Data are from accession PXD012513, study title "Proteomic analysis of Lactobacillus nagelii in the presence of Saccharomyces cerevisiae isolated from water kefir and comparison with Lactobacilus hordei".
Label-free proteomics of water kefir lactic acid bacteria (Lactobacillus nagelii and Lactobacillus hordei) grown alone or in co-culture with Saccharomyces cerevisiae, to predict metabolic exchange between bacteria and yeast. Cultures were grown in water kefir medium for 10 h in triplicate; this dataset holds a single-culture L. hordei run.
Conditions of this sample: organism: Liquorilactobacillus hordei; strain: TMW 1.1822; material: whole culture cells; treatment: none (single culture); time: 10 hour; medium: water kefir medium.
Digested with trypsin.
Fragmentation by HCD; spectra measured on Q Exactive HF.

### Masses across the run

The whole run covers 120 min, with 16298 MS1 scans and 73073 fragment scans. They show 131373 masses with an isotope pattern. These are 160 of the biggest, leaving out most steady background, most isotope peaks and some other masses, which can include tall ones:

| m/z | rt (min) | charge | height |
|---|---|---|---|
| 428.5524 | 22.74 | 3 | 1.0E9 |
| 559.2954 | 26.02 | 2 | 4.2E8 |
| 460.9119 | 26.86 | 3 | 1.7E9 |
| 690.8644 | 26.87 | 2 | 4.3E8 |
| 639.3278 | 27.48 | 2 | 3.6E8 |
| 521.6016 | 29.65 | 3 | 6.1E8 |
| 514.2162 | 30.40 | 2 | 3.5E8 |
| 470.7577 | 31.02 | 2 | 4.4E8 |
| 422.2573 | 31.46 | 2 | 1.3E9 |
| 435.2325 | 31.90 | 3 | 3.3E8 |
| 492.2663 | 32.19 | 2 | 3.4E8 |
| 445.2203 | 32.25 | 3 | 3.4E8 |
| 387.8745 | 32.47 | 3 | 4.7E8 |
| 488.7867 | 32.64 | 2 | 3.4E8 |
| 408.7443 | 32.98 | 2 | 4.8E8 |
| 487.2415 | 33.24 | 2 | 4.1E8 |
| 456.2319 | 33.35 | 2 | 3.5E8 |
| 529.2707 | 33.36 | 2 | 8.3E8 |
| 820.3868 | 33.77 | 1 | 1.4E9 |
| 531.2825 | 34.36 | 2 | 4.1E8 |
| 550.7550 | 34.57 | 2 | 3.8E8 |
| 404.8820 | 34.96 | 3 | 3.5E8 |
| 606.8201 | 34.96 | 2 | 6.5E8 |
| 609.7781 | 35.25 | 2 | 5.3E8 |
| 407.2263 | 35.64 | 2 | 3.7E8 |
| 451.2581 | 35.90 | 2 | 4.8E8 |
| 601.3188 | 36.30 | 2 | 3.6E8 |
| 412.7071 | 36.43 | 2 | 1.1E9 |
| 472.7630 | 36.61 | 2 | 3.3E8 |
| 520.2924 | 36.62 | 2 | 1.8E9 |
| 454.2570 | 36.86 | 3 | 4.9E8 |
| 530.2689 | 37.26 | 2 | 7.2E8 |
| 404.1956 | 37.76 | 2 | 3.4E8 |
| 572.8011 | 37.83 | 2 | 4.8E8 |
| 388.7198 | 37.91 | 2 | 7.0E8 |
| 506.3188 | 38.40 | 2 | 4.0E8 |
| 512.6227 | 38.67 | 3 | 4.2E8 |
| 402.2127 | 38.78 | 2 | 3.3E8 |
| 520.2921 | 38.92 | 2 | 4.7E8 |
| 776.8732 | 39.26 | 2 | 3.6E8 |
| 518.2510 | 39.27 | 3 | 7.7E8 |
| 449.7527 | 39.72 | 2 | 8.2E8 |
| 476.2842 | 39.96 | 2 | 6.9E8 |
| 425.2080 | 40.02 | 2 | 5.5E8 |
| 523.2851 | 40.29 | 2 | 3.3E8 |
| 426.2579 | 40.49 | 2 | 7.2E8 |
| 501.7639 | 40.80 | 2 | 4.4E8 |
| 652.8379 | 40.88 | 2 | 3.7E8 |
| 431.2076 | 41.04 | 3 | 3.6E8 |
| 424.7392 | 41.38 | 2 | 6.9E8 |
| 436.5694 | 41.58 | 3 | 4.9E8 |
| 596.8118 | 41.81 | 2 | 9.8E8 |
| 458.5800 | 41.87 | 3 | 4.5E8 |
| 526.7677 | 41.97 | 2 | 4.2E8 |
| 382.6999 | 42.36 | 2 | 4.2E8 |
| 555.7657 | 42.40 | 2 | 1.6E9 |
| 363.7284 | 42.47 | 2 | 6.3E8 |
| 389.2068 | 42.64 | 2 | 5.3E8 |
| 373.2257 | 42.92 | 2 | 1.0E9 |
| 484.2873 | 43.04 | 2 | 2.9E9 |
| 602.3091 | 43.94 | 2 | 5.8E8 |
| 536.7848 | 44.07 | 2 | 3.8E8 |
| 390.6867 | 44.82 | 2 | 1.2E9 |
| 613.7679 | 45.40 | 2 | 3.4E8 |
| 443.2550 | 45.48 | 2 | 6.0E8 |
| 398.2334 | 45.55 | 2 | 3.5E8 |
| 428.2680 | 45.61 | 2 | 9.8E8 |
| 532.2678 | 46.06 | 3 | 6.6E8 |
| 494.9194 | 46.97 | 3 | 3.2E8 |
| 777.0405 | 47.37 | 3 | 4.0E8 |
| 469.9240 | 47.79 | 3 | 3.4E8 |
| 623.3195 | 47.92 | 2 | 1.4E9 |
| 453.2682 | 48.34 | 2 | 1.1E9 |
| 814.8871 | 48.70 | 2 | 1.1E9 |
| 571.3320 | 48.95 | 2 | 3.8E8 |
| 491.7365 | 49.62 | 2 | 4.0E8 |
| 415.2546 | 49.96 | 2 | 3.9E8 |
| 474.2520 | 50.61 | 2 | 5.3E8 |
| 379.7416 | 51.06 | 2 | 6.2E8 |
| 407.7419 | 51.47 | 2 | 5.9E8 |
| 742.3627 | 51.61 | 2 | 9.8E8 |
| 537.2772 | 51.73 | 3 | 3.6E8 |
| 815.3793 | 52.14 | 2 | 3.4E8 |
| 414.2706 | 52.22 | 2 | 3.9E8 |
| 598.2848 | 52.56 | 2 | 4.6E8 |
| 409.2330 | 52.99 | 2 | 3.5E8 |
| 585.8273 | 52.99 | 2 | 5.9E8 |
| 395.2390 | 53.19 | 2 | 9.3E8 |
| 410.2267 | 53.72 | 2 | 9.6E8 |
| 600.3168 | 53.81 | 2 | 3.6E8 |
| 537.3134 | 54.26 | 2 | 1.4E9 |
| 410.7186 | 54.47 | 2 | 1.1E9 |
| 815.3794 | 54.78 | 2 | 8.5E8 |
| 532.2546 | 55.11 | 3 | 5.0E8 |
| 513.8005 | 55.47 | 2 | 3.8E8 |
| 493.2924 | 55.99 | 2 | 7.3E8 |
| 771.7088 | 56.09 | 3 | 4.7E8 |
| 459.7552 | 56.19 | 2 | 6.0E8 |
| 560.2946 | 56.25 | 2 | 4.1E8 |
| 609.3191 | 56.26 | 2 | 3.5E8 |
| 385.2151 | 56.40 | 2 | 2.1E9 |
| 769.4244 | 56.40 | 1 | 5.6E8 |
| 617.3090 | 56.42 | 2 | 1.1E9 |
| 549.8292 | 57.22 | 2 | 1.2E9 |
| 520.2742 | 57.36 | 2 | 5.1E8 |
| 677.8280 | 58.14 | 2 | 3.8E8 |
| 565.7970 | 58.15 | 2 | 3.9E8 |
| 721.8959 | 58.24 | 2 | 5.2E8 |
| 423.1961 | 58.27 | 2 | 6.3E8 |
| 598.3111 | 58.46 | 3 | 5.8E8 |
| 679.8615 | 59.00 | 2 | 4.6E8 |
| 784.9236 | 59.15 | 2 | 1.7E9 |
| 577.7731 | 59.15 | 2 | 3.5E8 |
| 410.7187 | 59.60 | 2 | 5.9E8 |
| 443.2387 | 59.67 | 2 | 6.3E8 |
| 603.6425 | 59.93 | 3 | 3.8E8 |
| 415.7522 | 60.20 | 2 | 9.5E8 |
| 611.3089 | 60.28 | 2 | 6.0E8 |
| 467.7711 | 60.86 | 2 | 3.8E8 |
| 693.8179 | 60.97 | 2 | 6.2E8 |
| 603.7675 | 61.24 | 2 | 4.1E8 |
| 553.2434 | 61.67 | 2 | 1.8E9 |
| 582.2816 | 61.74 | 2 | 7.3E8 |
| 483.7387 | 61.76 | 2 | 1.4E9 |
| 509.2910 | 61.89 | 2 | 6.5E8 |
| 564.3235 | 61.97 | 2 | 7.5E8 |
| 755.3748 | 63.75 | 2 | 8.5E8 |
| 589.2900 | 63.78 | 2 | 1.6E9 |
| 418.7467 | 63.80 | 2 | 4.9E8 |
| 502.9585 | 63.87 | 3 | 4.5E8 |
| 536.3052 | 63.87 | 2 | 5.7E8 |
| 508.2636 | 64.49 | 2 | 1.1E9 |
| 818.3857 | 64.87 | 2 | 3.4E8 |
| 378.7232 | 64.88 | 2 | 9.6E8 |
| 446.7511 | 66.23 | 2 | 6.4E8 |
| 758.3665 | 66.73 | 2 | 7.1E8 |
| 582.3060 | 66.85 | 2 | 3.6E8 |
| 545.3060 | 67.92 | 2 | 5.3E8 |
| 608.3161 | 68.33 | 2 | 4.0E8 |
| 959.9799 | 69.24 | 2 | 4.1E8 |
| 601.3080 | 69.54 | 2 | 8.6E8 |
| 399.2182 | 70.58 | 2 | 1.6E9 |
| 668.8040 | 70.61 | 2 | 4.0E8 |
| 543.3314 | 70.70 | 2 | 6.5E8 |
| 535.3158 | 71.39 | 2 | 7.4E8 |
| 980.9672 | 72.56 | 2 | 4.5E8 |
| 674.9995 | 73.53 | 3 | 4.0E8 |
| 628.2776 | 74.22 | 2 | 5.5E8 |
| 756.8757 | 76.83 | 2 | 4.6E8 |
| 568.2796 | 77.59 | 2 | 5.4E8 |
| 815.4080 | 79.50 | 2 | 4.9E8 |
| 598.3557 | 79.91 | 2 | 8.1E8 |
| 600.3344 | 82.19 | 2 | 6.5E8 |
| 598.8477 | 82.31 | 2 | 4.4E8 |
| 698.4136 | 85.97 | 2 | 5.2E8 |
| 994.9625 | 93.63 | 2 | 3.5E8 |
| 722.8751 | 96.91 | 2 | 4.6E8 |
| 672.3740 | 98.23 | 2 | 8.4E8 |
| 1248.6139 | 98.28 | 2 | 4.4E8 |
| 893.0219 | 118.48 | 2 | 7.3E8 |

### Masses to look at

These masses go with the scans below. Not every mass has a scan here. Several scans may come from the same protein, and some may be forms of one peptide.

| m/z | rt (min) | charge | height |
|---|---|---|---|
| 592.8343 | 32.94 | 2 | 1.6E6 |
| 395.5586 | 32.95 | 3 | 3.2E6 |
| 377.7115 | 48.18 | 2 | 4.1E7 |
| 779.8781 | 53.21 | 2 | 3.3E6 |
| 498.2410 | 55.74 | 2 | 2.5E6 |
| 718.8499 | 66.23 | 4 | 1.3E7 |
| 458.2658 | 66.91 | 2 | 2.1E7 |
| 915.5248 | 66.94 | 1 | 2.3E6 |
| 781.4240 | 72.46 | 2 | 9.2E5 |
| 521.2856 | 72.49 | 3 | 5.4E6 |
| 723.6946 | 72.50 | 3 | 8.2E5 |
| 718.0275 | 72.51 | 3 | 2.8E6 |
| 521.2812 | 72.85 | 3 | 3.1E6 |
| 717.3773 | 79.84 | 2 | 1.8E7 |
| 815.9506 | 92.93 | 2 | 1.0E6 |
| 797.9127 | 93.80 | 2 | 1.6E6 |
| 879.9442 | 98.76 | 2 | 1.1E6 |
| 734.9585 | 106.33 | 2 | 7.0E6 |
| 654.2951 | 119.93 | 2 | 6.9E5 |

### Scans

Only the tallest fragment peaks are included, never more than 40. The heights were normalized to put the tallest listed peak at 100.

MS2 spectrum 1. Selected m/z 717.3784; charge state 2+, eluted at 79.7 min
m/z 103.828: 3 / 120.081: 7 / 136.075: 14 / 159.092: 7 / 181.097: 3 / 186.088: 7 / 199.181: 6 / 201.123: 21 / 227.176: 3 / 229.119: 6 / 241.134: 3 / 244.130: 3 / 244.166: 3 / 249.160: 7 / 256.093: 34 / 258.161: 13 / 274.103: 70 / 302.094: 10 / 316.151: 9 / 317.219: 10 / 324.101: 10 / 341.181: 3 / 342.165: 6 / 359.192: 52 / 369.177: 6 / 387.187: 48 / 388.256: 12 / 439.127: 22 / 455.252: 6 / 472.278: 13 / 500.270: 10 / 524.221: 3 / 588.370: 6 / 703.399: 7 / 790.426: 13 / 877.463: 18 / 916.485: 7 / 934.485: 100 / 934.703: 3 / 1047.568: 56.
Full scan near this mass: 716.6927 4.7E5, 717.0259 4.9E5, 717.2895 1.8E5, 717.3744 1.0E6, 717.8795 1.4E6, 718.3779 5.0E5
Best match: ASDILGSSDSLAGLK
Assignment confidence: confident
Identified fragments:
934.485: y10
274.103: b3
1047.568: y11
359.192: a4
387.187: b4
256.093: b3-H2O
201.123: internal-SL
877.463: y9
472.278: a5
790.426: y8
388.256: y4
317.219: y3
500.270: b5
316.151: internal-SDI
703.399: y7
588.370: y6
369.177: b4-H2O
199.181: internal-IL-CO
229.119: internal-DI
227.176: internal-IL

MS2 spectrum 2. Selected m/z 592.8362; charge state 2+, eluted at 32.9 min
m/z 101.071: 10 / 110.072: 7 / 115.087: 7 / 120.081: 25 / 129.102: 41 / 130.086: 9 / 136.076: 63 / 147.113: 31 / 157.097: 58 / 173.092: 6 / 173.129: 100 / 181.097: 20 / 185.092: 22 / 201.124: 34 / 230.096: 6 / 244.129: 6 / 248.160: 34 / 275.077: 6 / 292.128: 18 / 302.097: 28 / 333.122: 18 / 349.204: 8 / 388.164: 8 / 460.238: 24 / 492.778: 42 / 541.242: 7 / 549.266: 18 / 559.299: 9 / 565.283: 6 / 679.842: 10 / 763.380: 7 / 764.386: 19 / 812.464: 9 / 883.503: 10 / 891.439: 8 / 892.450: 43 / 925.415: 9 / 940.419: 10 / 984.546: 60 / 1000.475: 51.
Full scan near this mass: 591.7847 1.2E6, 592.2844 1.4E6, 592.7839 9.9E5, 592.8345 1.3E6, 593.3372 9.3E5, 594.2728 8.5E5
Best match: TVTANHLVTTK
Assignment confidence: confident
Identified fragments:
173.129: a2
984.546: y9
492.778: y9++
129.102: y1-H2O
201.124: b2
248.160: y2
147.113: y1
883.503: y8
130.086: y1-NH3
812.464: y7
349.204: y3
110.072: imm(H)

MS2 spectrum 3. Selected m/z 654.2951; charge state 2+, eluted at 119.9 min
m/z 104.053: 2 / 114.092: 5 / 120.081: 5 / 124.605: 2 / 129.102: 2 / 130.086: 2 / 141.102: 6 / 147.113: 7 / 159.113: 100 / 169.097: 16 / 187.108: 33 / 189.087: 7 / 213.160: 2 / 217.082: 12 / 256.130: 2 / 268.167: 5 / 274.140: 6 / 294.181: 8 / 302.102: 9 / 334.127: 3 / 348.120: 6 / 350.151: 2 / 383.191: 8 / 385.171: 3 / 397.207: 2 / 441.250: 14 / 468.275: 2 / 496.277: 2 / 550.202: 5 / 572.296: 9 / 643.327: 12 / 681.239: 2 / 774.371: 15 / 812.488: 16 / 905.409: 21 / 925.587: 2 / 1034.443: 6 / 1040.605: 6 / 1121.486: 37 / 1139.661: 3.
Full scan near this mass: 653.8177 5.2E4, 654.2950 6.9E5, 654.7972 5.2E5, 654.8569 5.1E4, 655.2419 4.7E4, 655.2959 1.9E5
Best match: SVSEMMAMFFK
Assignment confidence: confident
Identified fragments:
159.113: a2
1121.486: y9
187.108: b2
905.409: y7
169.097: b2-H2O
774.371: y6
441.250: y3
217.082: internal-SE
643.327: y5
572.296: y4
294.181: y2
189.087: internal-SE-CO
147.113: y1
274.140: b3
1034.443: y8
348.120: internal-SEM
120.081: imm(F)
385.171: b4-H2O
334.127: internal-MMA
129.102: y1-H2O
104.053: imm(M)
256.130: b3-H2O
350.151: internal-AMF
130.086: y1-NH3

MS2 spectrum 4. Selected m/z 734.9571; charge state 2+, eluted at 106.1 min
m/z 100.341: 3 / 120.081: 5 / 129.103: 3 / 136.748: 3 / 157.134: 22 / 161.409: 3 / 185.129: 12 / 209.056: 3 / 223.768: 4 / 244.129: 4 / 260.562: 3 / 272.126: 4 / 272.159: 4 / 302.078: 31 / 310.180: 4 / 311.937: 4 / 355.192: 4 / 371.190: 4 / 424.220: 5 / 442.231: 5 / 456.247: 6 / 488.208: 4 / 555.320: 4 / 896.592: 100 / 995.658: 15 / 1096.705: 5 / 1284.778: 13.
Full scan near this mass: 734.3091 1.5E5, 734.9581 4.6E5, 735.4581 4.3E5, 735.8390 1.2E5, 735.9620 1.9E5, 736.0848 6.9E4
Best match: AISTTVPIIILTAR
Assignment confidence: fairly confident
Identified fragments:
896.592: y8
157.134: a2
995.658: y9
1284.778: y12
185.129: b2
456.247: b5-H2O
1096.705: y10
355.192: b4-H2O
272.159: b3
555.320: b6-H2O

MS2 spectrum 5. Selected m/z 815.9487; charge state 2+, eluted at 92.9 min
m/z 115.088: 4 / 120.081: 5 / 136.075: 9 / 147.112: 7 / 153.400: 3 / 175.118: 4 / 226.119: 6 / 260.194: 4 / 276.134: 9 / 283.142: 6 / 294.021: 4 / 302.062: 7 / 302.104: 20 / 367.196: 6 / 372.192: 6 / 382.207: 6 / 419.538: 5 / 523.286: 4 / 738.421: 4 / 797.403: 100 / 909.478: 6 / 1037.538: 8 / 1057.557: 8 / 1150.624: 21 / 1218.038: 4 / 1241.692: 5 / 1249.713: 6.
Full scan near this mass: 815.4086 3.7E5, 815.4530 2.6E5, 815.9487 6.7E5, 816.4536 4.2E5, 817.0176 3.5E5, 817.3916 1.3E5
Best match: VGPQVIQTVWGVGYK
Assignment confidence: confident
Identified fragments:
1150.624: y10
136.075: imm(Y)
1037.538: y9
147.112: y1
909.478: y8
382.207: b4
283.142: internal-GPQ
367.196: y3
523.286: y5

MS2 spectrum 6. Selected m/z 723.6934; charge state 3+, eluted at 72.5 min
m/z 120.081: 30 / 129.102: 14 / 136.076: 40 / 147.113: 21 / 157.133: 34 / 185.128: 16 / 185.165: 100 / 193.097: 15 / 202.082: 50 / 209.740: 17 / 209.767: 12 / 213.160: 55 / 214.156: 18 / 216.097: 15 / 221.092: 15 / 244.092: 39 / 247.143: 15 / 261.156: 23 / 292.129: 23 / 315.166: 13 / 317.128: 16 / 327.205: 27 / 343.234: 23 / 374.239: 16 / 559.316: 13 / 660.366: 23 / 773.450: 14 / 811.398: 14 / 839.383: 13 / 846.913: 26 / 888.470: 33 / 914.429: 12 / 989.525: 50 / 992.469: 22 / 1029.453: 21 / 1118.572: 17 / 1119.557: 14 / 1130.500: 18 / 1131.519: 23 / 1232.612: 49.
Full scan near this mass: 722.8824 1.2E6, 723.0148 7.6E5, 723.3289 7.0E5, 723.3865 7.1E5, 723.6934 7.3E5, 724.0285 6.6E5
Best match: AIYQAIENNDKESTVGLM(ox)R selected as M+1
Assignment confidence: tentative
Identified fragments:
136.076: imm(Y)
157.133: a2
846.913: y15++
660.366: b6
992.469: y17++
185.128: b2
811.398: y14++

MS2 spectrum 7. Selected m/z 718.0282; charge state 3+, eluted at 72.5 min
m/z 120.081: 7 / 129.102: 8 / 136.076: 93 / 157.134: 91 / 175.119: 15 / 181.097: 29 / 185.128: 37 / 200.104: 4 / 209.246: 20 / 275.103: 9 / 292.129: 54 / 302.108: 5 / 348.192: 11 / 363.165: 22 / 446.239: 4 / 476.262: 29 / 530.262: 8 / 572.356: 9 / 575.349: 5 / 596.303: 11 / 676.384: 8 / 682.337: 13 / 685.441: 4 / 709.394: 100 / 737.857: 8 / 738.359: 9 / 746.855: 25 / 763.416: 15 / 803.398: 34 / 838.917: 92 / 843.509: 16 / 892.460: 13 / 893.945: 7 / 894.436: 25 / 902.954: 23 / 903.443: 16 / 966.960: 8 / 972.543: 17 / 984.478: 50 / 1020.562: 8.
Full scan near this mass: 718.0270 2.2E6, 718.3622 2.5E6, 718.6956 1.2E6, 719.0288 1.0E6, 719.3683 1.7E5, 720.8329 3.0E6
Best match: AIYQAIENNDKESTVGLMR
Assignment confidence: confident
Identified fragments:
136.076: imm(Y)
838.917: b15++
157.134: a2
292.129: internal-YQ
984.478: y17++
185.128: b2
803.398: y14++
476.262: y4
746.855: y13++
894.436: y16-NH3++
902.954: y16++
363.165: internal-YQA
903.443: b8
763.416: y7
175.119: y1
682.337: y12++
892.460: y8
348.192: b3
738.359: y13-H2O++ M+1
737.857: y13-H2O++
530.262: b5-NH3
676.384: y6
1020.562: y9
893.945: y16-H2O++
200.104: internal-QA

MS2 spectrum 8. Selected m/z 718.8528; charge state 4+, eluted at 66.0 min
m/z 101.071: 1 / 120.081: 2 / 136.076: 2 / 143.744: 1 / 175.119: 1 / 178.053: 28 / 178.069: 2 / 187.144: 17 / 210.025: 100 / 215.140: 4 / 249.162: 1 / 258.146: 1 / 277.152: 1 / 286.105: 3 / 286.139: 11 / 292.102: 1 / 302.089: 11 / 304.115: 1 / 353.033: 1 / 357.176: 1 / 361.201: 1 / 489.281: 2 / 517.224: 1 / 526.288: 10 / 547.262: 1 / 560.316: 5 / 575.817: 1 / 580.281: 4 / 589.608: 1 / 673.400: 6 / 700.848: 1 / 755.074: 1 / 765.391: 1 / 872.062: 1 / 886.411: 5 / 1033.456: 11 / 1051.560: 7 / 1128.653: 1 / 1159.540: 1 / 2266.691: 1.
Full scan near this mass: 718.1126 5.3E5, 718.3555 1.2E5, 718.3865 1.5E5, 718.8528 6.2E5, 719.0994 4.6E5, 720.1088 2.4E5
Best match: no reliable match

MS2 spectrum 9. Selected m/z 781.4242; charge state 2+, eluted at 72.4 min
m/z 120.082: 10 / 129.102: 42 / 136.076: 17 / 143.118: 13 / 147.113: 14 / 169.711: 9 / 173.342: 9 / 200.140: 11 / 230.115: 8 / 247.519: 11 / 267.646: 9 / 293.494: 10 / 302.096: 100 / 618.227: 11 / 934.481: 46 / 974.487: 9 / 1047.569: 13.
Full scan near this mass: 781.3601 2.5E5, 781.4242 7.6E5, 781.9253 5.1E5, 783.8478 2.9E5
Best match: KASDILGSSDSLAGLK
Assignment confidence: fairly confident
Identified fragments:
934.481: y10
129.102: y1-H2O
147.113: y1
1047.569: y11
200.140: b2
974.487: b10

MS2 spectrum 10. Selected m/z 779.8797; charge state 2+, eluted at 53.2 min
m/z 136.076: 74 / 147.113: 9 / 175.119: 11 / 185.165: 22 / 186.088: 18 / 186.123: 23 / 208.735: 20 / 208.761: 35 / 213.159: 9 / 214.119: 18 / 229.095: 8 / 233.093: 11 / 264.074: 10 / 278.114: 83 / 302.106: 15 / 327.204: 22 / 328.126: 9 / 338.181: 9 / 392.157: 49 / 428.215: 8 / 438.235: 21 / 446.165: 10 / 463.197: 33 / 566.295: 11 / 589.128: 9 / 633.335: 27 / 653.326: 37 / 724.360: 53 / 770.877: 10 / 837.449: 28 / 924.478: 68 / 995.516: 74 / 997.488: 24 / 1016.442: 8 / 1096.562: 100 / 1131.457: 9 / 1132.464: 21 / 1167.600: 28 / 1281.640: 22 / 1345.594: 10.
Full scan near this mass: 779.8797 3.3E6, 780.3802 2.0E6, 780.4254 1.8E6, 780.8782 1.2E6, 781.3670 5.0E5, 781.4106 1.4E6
Best match: YNNATASLASQAGYK
Assignment confidence: confident
Identified fragments:
1096.562: y11
278.114: b2
136.076: imm(Y)
995.516: y10
924.478: y9
724.360: y7
392.157: b3
653.326: y6
463.197: b4
1167.600: y12
837.449: y8
1281.640: y13
438.235: y4
186.088: internal-NA
566.295: y5
770.877: precursor-H2O++
446.165: b4-NH3
147.113: y1
229.095: internal-NN

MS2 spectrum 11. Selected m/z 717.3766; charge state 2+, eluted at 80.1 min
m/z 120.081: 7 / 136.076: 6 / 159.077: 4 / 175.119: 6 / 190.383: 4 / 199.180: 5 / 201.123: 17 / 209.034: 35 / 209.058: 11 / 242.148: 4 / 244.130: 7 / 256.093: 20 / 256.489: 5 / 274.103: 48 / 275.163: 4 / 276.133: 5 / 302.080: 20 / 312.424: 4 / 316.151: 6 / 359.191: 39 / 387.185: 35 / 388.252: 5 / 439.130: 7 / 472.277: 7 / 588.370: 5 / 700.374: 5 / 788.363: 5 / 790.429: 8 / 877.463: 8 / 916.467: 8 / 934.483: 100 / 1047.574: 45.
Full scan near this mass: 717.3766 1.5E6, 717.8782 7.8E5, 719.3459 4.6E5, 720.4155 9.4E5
Same precursor as scan 1 and at about the same time. Shared peaks include scan 1's b3, b4, y4, y6, y8, y9, y10 and y11.
Best match: ASDILGSSDSLAGLK
Assignment confidence: confident
Identified fragments:
934.483: y10
274.103: b3
1047.574: y11
359.191: a4
387.185: b4
256.093: b3-H2O
201.123: internal-SL
916.467: y10-H2O
877.463: y9
790.429: y8
316.151: internal-SDI
588.370: y6
388.252: y4
159.077: b2
242.148: internal-LAG

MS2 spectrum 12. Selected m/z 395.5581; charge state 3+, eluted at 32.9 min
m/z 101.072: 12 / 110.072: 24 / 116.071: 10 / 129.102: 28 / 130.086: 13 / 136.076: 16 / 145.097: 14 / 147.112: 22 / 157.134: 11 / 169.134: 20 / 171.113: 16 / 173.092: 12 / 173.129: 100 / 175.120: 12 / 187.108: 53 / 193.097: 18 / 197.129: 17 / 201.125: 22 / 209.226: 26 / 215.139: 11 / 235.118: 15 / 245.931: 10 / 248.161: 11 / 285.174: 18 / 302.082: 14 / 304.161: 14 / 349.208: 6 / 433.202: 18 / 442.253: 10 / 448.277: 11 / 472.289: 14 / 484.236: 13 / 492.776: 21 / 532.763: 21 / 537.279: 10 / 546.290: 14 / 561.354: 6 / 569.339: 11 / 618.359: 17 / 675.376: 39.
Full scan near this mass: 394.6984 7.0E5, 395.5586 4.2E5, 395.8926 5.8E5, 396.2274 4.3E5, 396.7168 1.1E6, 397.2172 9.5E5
Same neutral mass as scan 2, at another charge and at about the same time. The peaks in common include scan 2's b2, y1, y2, y3 and y9++.
Best match: TVTANHLVTTK
Assignment confidence: confident
Identified fragments:
173.129: a2
129.102: y1-H2O
110.072: imm(H)
147.112: y1
201.125: b2
492.776: y9++
130.086: y1-NH3
448.277: y4
248.161: y2
116.071: y2-NH3++
442.253: y8++
349.208: y3
561.354: y5

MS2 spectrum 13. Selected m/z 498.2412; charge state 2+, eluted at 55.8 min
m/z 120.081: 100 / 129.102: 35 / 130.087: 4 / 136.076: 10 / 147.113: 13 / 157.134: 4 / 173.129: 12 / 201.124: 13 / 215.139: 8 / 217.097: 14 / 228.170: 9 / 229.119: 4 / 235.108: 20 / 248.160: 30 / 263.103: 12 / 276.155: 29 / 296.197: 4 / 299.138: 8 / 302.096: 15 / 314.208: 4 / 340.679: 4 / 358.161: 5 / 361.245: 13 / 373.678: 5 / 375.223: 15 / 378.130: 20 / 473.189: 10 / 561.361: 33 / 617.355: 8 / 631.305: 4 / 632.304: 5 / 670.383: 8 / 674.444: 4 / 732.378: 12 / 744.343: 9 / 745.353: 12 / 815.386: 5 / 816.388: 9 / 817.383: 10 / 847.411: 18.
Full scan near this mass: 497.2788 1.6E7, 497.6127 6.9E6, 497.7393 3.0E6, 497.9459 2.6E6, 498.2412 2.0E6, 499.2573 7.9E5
Best match: FDDLEVKE selected as M+1
Assignment confidence: confident
Identified fragments:
120.081: imm(F)
276.155: y2
378.130: b3
235.108: a2
375.223: y3
201.124: internal-DL-CO
263.103: b2
732.378: y6
473.189: internal-DDLE
228.170: internal-VK
617.355: y5
358.161: internal-DLE
229.119: internal-DL

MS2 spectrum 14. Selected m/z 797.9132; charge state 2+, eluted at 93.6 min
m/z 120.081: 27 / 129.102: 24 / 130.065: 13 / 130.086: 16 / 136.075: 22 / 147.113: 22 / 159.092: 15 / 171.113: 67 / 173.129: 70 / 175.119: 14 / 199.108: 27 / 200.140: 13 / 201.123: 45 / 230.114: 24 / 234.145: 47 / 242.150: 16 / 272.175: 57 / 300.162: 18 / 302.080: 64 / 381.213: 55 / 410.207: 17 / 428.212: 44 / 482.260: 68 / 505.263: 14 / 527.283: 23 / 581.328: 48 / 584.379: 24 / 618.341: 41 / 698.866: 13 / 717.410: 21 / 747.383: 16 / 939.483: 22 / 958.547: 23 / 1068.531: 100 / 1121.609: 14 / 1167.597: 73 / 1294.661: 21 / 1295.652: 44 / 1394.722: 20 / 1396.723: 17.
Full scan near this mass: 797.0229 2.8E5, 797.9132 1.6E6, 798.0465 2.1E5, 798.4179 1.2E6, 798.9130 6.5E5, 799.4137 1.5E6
Best match: TPTQVEQMVVTFSK
Assignment confidence: confident
Identified fragments:
1068.531: y9
1167.597: y10
482.260: y4
171.113: a2
381.213: y3
581.328: y5
234.145: y2
1295.652: y11
428.212: b4
199.108: b2
120.081: imm(F)
230.114: internal-TQ
129.102: y1-H2O
527.283: b5
147.113: y1
939.483: y8
410.207: b4-H2O
1396.723: y12
747.383: y13++
130.086: y1-NH3
698.866: y12++
Apparently also in the isolation window: SLGSEYQIVLGDVSK/2 at m/z 797.92, with b2 201.123, y5 505.263, y6 618.341, y7 717.410, y13 1394.722

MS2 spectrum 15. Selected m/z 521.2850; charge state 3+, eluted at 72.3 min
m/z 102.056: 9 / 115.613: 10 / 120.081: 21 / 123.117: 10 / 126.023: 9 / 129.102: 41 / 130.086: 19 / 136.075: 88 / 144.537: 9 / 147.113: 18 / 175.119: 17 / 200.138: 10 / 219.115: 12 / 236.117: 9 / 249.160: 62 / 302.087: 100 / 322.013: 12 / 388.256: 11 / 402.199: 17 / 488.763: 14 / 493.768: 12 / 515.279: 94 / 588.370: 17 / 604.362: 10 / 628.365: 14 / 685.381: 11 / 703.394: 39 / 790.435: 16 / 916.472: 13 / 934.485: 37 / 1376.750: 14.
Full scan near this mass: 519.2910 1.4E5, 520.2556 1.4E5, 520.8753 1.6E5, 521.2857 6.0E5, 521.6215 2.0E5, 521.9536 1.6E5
Same neutral mass as scan 9, in a different charge state and at about the same time. Shared peaks include scan 9's b2, y1 and y10.
Best match: KASDILGSSDSLAGLK
Assignment confidence: confident
Identified fragments:
515.279: b5
129.102: y1-H2O
703.394: y7
934.485: y10
130.086: y1-NH3
147.113: y1
588.370: y6
402.199: b4
790.435: y8
628.365: b6
916.472: y10-H2O
685.381: b7
388.256: y4
200.138: b2

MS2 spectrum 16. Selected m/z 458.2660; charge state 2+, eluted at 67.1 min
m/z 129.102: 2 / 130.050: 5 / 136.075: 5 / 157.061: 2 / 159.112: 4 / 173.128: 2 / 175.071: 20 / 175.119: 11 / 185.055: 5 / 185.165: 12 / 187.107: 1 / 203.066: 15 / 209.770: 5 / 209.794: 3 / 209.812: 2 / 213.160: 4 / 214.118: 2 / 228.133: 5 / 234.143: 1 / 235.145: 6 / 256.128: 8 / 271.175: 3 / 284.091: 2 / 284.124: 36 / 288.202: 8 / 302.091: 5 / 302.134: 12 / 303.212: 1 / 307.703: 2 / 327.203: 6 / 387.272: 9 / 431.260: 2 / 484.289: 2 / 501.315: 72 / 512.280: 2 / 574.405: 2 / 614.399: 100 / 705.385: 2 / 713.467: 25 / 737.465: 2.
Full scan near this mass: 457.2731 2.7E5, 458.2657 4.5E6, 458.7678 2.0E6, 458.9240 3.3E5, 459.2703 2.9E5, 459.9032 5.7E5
Best match: DSVINVIR
Assignment confidence: confident
Identified fragments:
614.399: y5
501.315: y4
284.124: b3-H2O
713.467: y6
175.071: a2
203.066: b2
185.165: internal-VI-CO
302.134: b3
175.119: y1
387.272: y3
288.202: y2
327.203: internal-VIN
228.133: internal-IN
185.055: b2-H2O
159.112: internal-SV-CO
213.160: internal-VI
271.175: y2-NH3
307.703: y5++
484.289: y4-NH3
214.118: internal-NV
187.107: internal-SV

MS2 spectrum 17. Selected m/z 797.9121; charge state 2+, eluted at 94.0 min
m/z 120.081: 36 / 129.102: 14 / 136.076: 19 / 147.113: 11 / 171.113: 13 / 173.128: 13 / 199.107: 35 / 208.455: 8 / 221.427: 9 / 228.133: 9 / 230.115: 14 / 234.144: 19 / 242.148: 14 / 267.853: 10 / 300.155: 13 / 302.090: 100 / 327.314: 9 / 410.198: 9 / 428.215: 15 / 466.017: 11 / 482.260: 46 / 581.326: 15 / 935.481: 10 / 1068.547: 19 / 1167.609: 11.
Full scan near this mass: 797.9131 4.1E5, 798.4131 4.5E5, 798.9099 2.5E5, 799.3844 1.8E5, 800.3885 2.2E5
The same precursor as scan 14 and at about the same time. Recurring here: scan 14's b2, b4, y1, y2, y4, y5, y9 and y10.
Best match: TPTQVEQMVVTFSK
Assignment confidence: confident
Identified fragments:
482.260: y4
120.081: imm(F)
199.107: b2
1068.547: y9
234.144: y2
581.326: y5
428.215: b4
230.115: internal-TQ
129.102: y1-H2O
171.113: a2
300.155: b3
147.113: y1
1167.609: y10
410.198: b4-H2O
228.133: internal-QV

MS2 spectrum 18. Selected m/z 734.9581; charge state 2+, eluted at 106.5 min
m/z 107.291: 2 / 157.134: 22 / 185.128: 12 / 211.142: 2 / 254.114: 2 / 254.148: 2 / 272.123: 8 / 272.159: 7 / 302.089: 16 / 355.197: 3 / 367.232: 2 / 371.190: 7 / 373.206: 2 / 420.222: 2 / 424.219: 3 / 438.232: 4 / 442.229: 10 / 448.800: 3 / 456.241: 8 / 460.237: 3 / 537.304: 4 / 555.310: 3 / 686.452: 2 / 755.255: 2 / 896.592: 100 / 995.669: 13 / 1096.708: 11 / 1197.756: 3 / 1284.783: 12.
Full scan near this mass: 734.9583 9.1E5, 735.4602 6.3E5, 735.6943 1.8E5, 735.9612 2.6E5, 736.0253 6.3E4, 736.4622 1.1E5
Same precursor as scan 4 and at about the same time. Recurring here: that scan's b2, b3, y8, y9, y10 and y12.
Best match: AISTTVPIIILTAR
Assignment confidence: fairly confident
Identified fragments:
896.592: y8
157.134: a2
995.669: y9
1284.783: y12
185.128: b2
1096.708: y10
456.241: b5-H2O
272.159: b3
555.310: b6-H2O
355.197: b4-H2O
448.800: y8++
1197.756: y11
686.452: y6
211.142: internal-PI
254.148: b3-H2O
373.206: b4

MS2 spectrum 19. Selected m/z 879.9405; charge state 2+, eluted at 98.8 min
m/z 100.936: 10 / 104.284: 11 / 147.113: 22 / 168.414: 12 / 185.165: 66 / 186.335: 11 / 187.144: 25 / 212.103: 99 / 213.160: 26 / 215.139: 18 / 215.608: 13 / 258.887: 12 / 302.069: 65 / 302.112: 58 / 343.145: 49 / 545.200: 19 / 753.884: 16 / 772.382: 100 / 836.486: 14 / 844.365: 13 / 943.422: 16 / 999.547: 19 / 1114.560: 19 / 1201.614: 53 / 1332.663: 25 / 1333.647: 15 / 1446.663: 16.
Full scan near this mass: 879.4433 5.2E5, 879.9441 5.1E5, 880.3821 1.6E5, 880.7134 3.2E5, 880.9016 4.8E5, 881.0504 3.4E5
Best match: ITPNMSDYTFSQLIK selected as M+1
Assignment confidence: confident
Identified fragments:
772.382: y13++
1201.614: y10
343.145: internal-PNM
1332.663: y11
187.144: a2
147.113: y1
545.200: internal-PNMSD
999.547: y8
1114.560: y9
215.139: b2
836.486: y7

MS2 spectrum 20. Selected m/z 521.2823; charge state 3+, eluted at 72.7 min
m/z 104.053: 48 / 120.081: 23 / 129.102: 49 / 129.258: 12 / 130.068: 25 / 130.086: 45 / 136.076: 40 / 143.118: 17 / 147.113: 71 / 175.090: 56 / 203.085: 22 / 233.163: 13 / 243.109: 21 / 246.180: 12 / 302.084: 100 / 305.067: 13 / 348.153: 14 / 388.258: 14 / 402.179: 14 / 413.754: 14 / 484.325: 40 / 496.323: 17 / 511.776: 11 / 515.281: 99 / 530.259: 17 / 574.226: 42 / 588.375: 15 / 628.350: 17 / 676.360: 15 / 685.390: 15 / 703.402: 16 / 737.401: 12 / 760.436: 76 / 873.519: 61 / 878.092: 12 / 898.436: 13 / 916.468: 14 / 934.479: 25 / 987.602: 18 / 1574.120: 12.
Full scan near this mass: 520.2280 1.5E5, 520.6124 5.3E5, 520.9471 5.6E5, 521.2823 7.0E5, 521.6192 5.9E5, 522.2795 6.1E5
The same precursor as scan 15 and at about the same time. The peaks in common include that scan's b5, b7, y1, y4, y6, y7 and y10.
Best match: KASDILGSSDSLAGLK
Assignment confidence: fairly confident
Identified fragments:
515.281: b5
147.113: y1
129.102: y1-H2O
130.086: y1-NH3
934.479: y10
703.402: y7
588.375: y6
685.390: b7
916.468: y10-H2O
388.258: y4

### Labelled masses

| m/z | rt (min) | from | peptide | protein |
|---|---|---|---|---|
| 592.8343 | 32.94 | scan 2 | TVTANHLVTTK | NodB homology domain-containing protein (A0A3Q8CX40) |
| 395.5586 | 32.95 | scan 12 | TVTANHLVTTK | NodB homology domain-containing protein (A0A3Q8CX40) |
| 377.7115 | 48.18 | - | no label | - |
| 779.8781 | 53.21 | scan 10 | YNNATASLASQAGYK | NodB homology domain-containing protein (A0A3Q8CX40) |
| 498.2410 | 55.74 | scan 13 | FDDLEVKE selected as M+1 | DNA-binding response regulator (A0A3S6QQ74) |
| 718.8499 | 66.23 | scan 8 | no label | - |
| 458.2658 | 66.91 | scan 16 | DSVINVIR | fliL |
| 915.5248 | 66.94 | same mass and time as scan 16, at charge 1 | DSVINVIR | fliL |
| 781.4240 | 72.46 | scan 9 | KASDILGSSDSLAGLK | fliL |
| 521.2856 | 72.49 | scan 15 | KASDILGSSDSLAGLK | fliL |
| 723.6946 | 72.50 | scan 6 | AIYQAIENNDKESTVGLM(ox)R selected as M+1 (uncertain) | SUF system NifU family Fe-S cluster assembly protein (A0A3S6QPL2), if the peptide is right |
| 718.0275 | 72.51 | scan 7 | AIYQAIENNDKESTVGLMR | SUF system NifU family Fe-S cluster assembly protein (A0A3S6QPL2) |
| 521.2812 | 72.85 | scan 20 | KASDILGSSDSLAGLK | fliL |
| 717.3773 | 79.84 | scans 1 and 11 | ASDILGSSDSLAGLK | fliL |
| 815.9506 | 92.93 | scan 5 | VGPQVIQTVWGVGYK | DNA-binding response regulator (A0A3S6QQ74) |
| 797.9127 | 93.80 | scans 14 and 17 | TPTQVEQMVVTFSK | SUF system NifU family Fe-S cluster assembly protein (A0A3S6QPL2) |
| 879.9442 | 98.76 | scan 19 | ITPNMSDYTFSQLIK selected as M+1 | NodB homology domain-containing protein (A0A3Q8CX40) |
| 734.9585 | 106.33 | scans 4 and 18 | AISTTVPIIILTAR | DNA-binding response regulator (A0A3S6QQ74) |
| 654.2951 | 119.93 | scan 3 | SVSEMMAMFFK | DNA-binding response regulator (A0A3S6QQ74) |

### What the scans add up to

- Scans 1, 9, 11, 15, 16 and 20: 3 peptides of Flagellar protein FliL (fliL, A0A0A7RFM9, Liquorilactobacillus hordei). These scans cover residues 112-119 and 122-137 of its 164 residues.
- Scans 2, 10, 12 and 19: 3 peptides of NodB homology domain-containing protein (BSQ49_02370, A0A3Q8CX40, Liquorilactobacillus hordei). These scans cover residues 34-44, 232-246 and 270-284 of its 287 residues.
- Scans 3, 4, 5, 13 and 18: 4 peptides of DNA-binding response regulator (BSQ49_08490, A0A3S6QQ74, Liquorilactobacillus hordei). These scans cover residues 11-21, 70-83 and 219-241 of its 241 residues.
- Scans 7, 14 and 17: 2 peptides of SUF system NifU family Fe-S cluster assembly protein (BSQ49_06970, A0A3S6QPL2, Liquorilactobacillus hordei). These scans cover residues 84-97 and 136-154 of its 158 residues. Scan 6 may belong here too.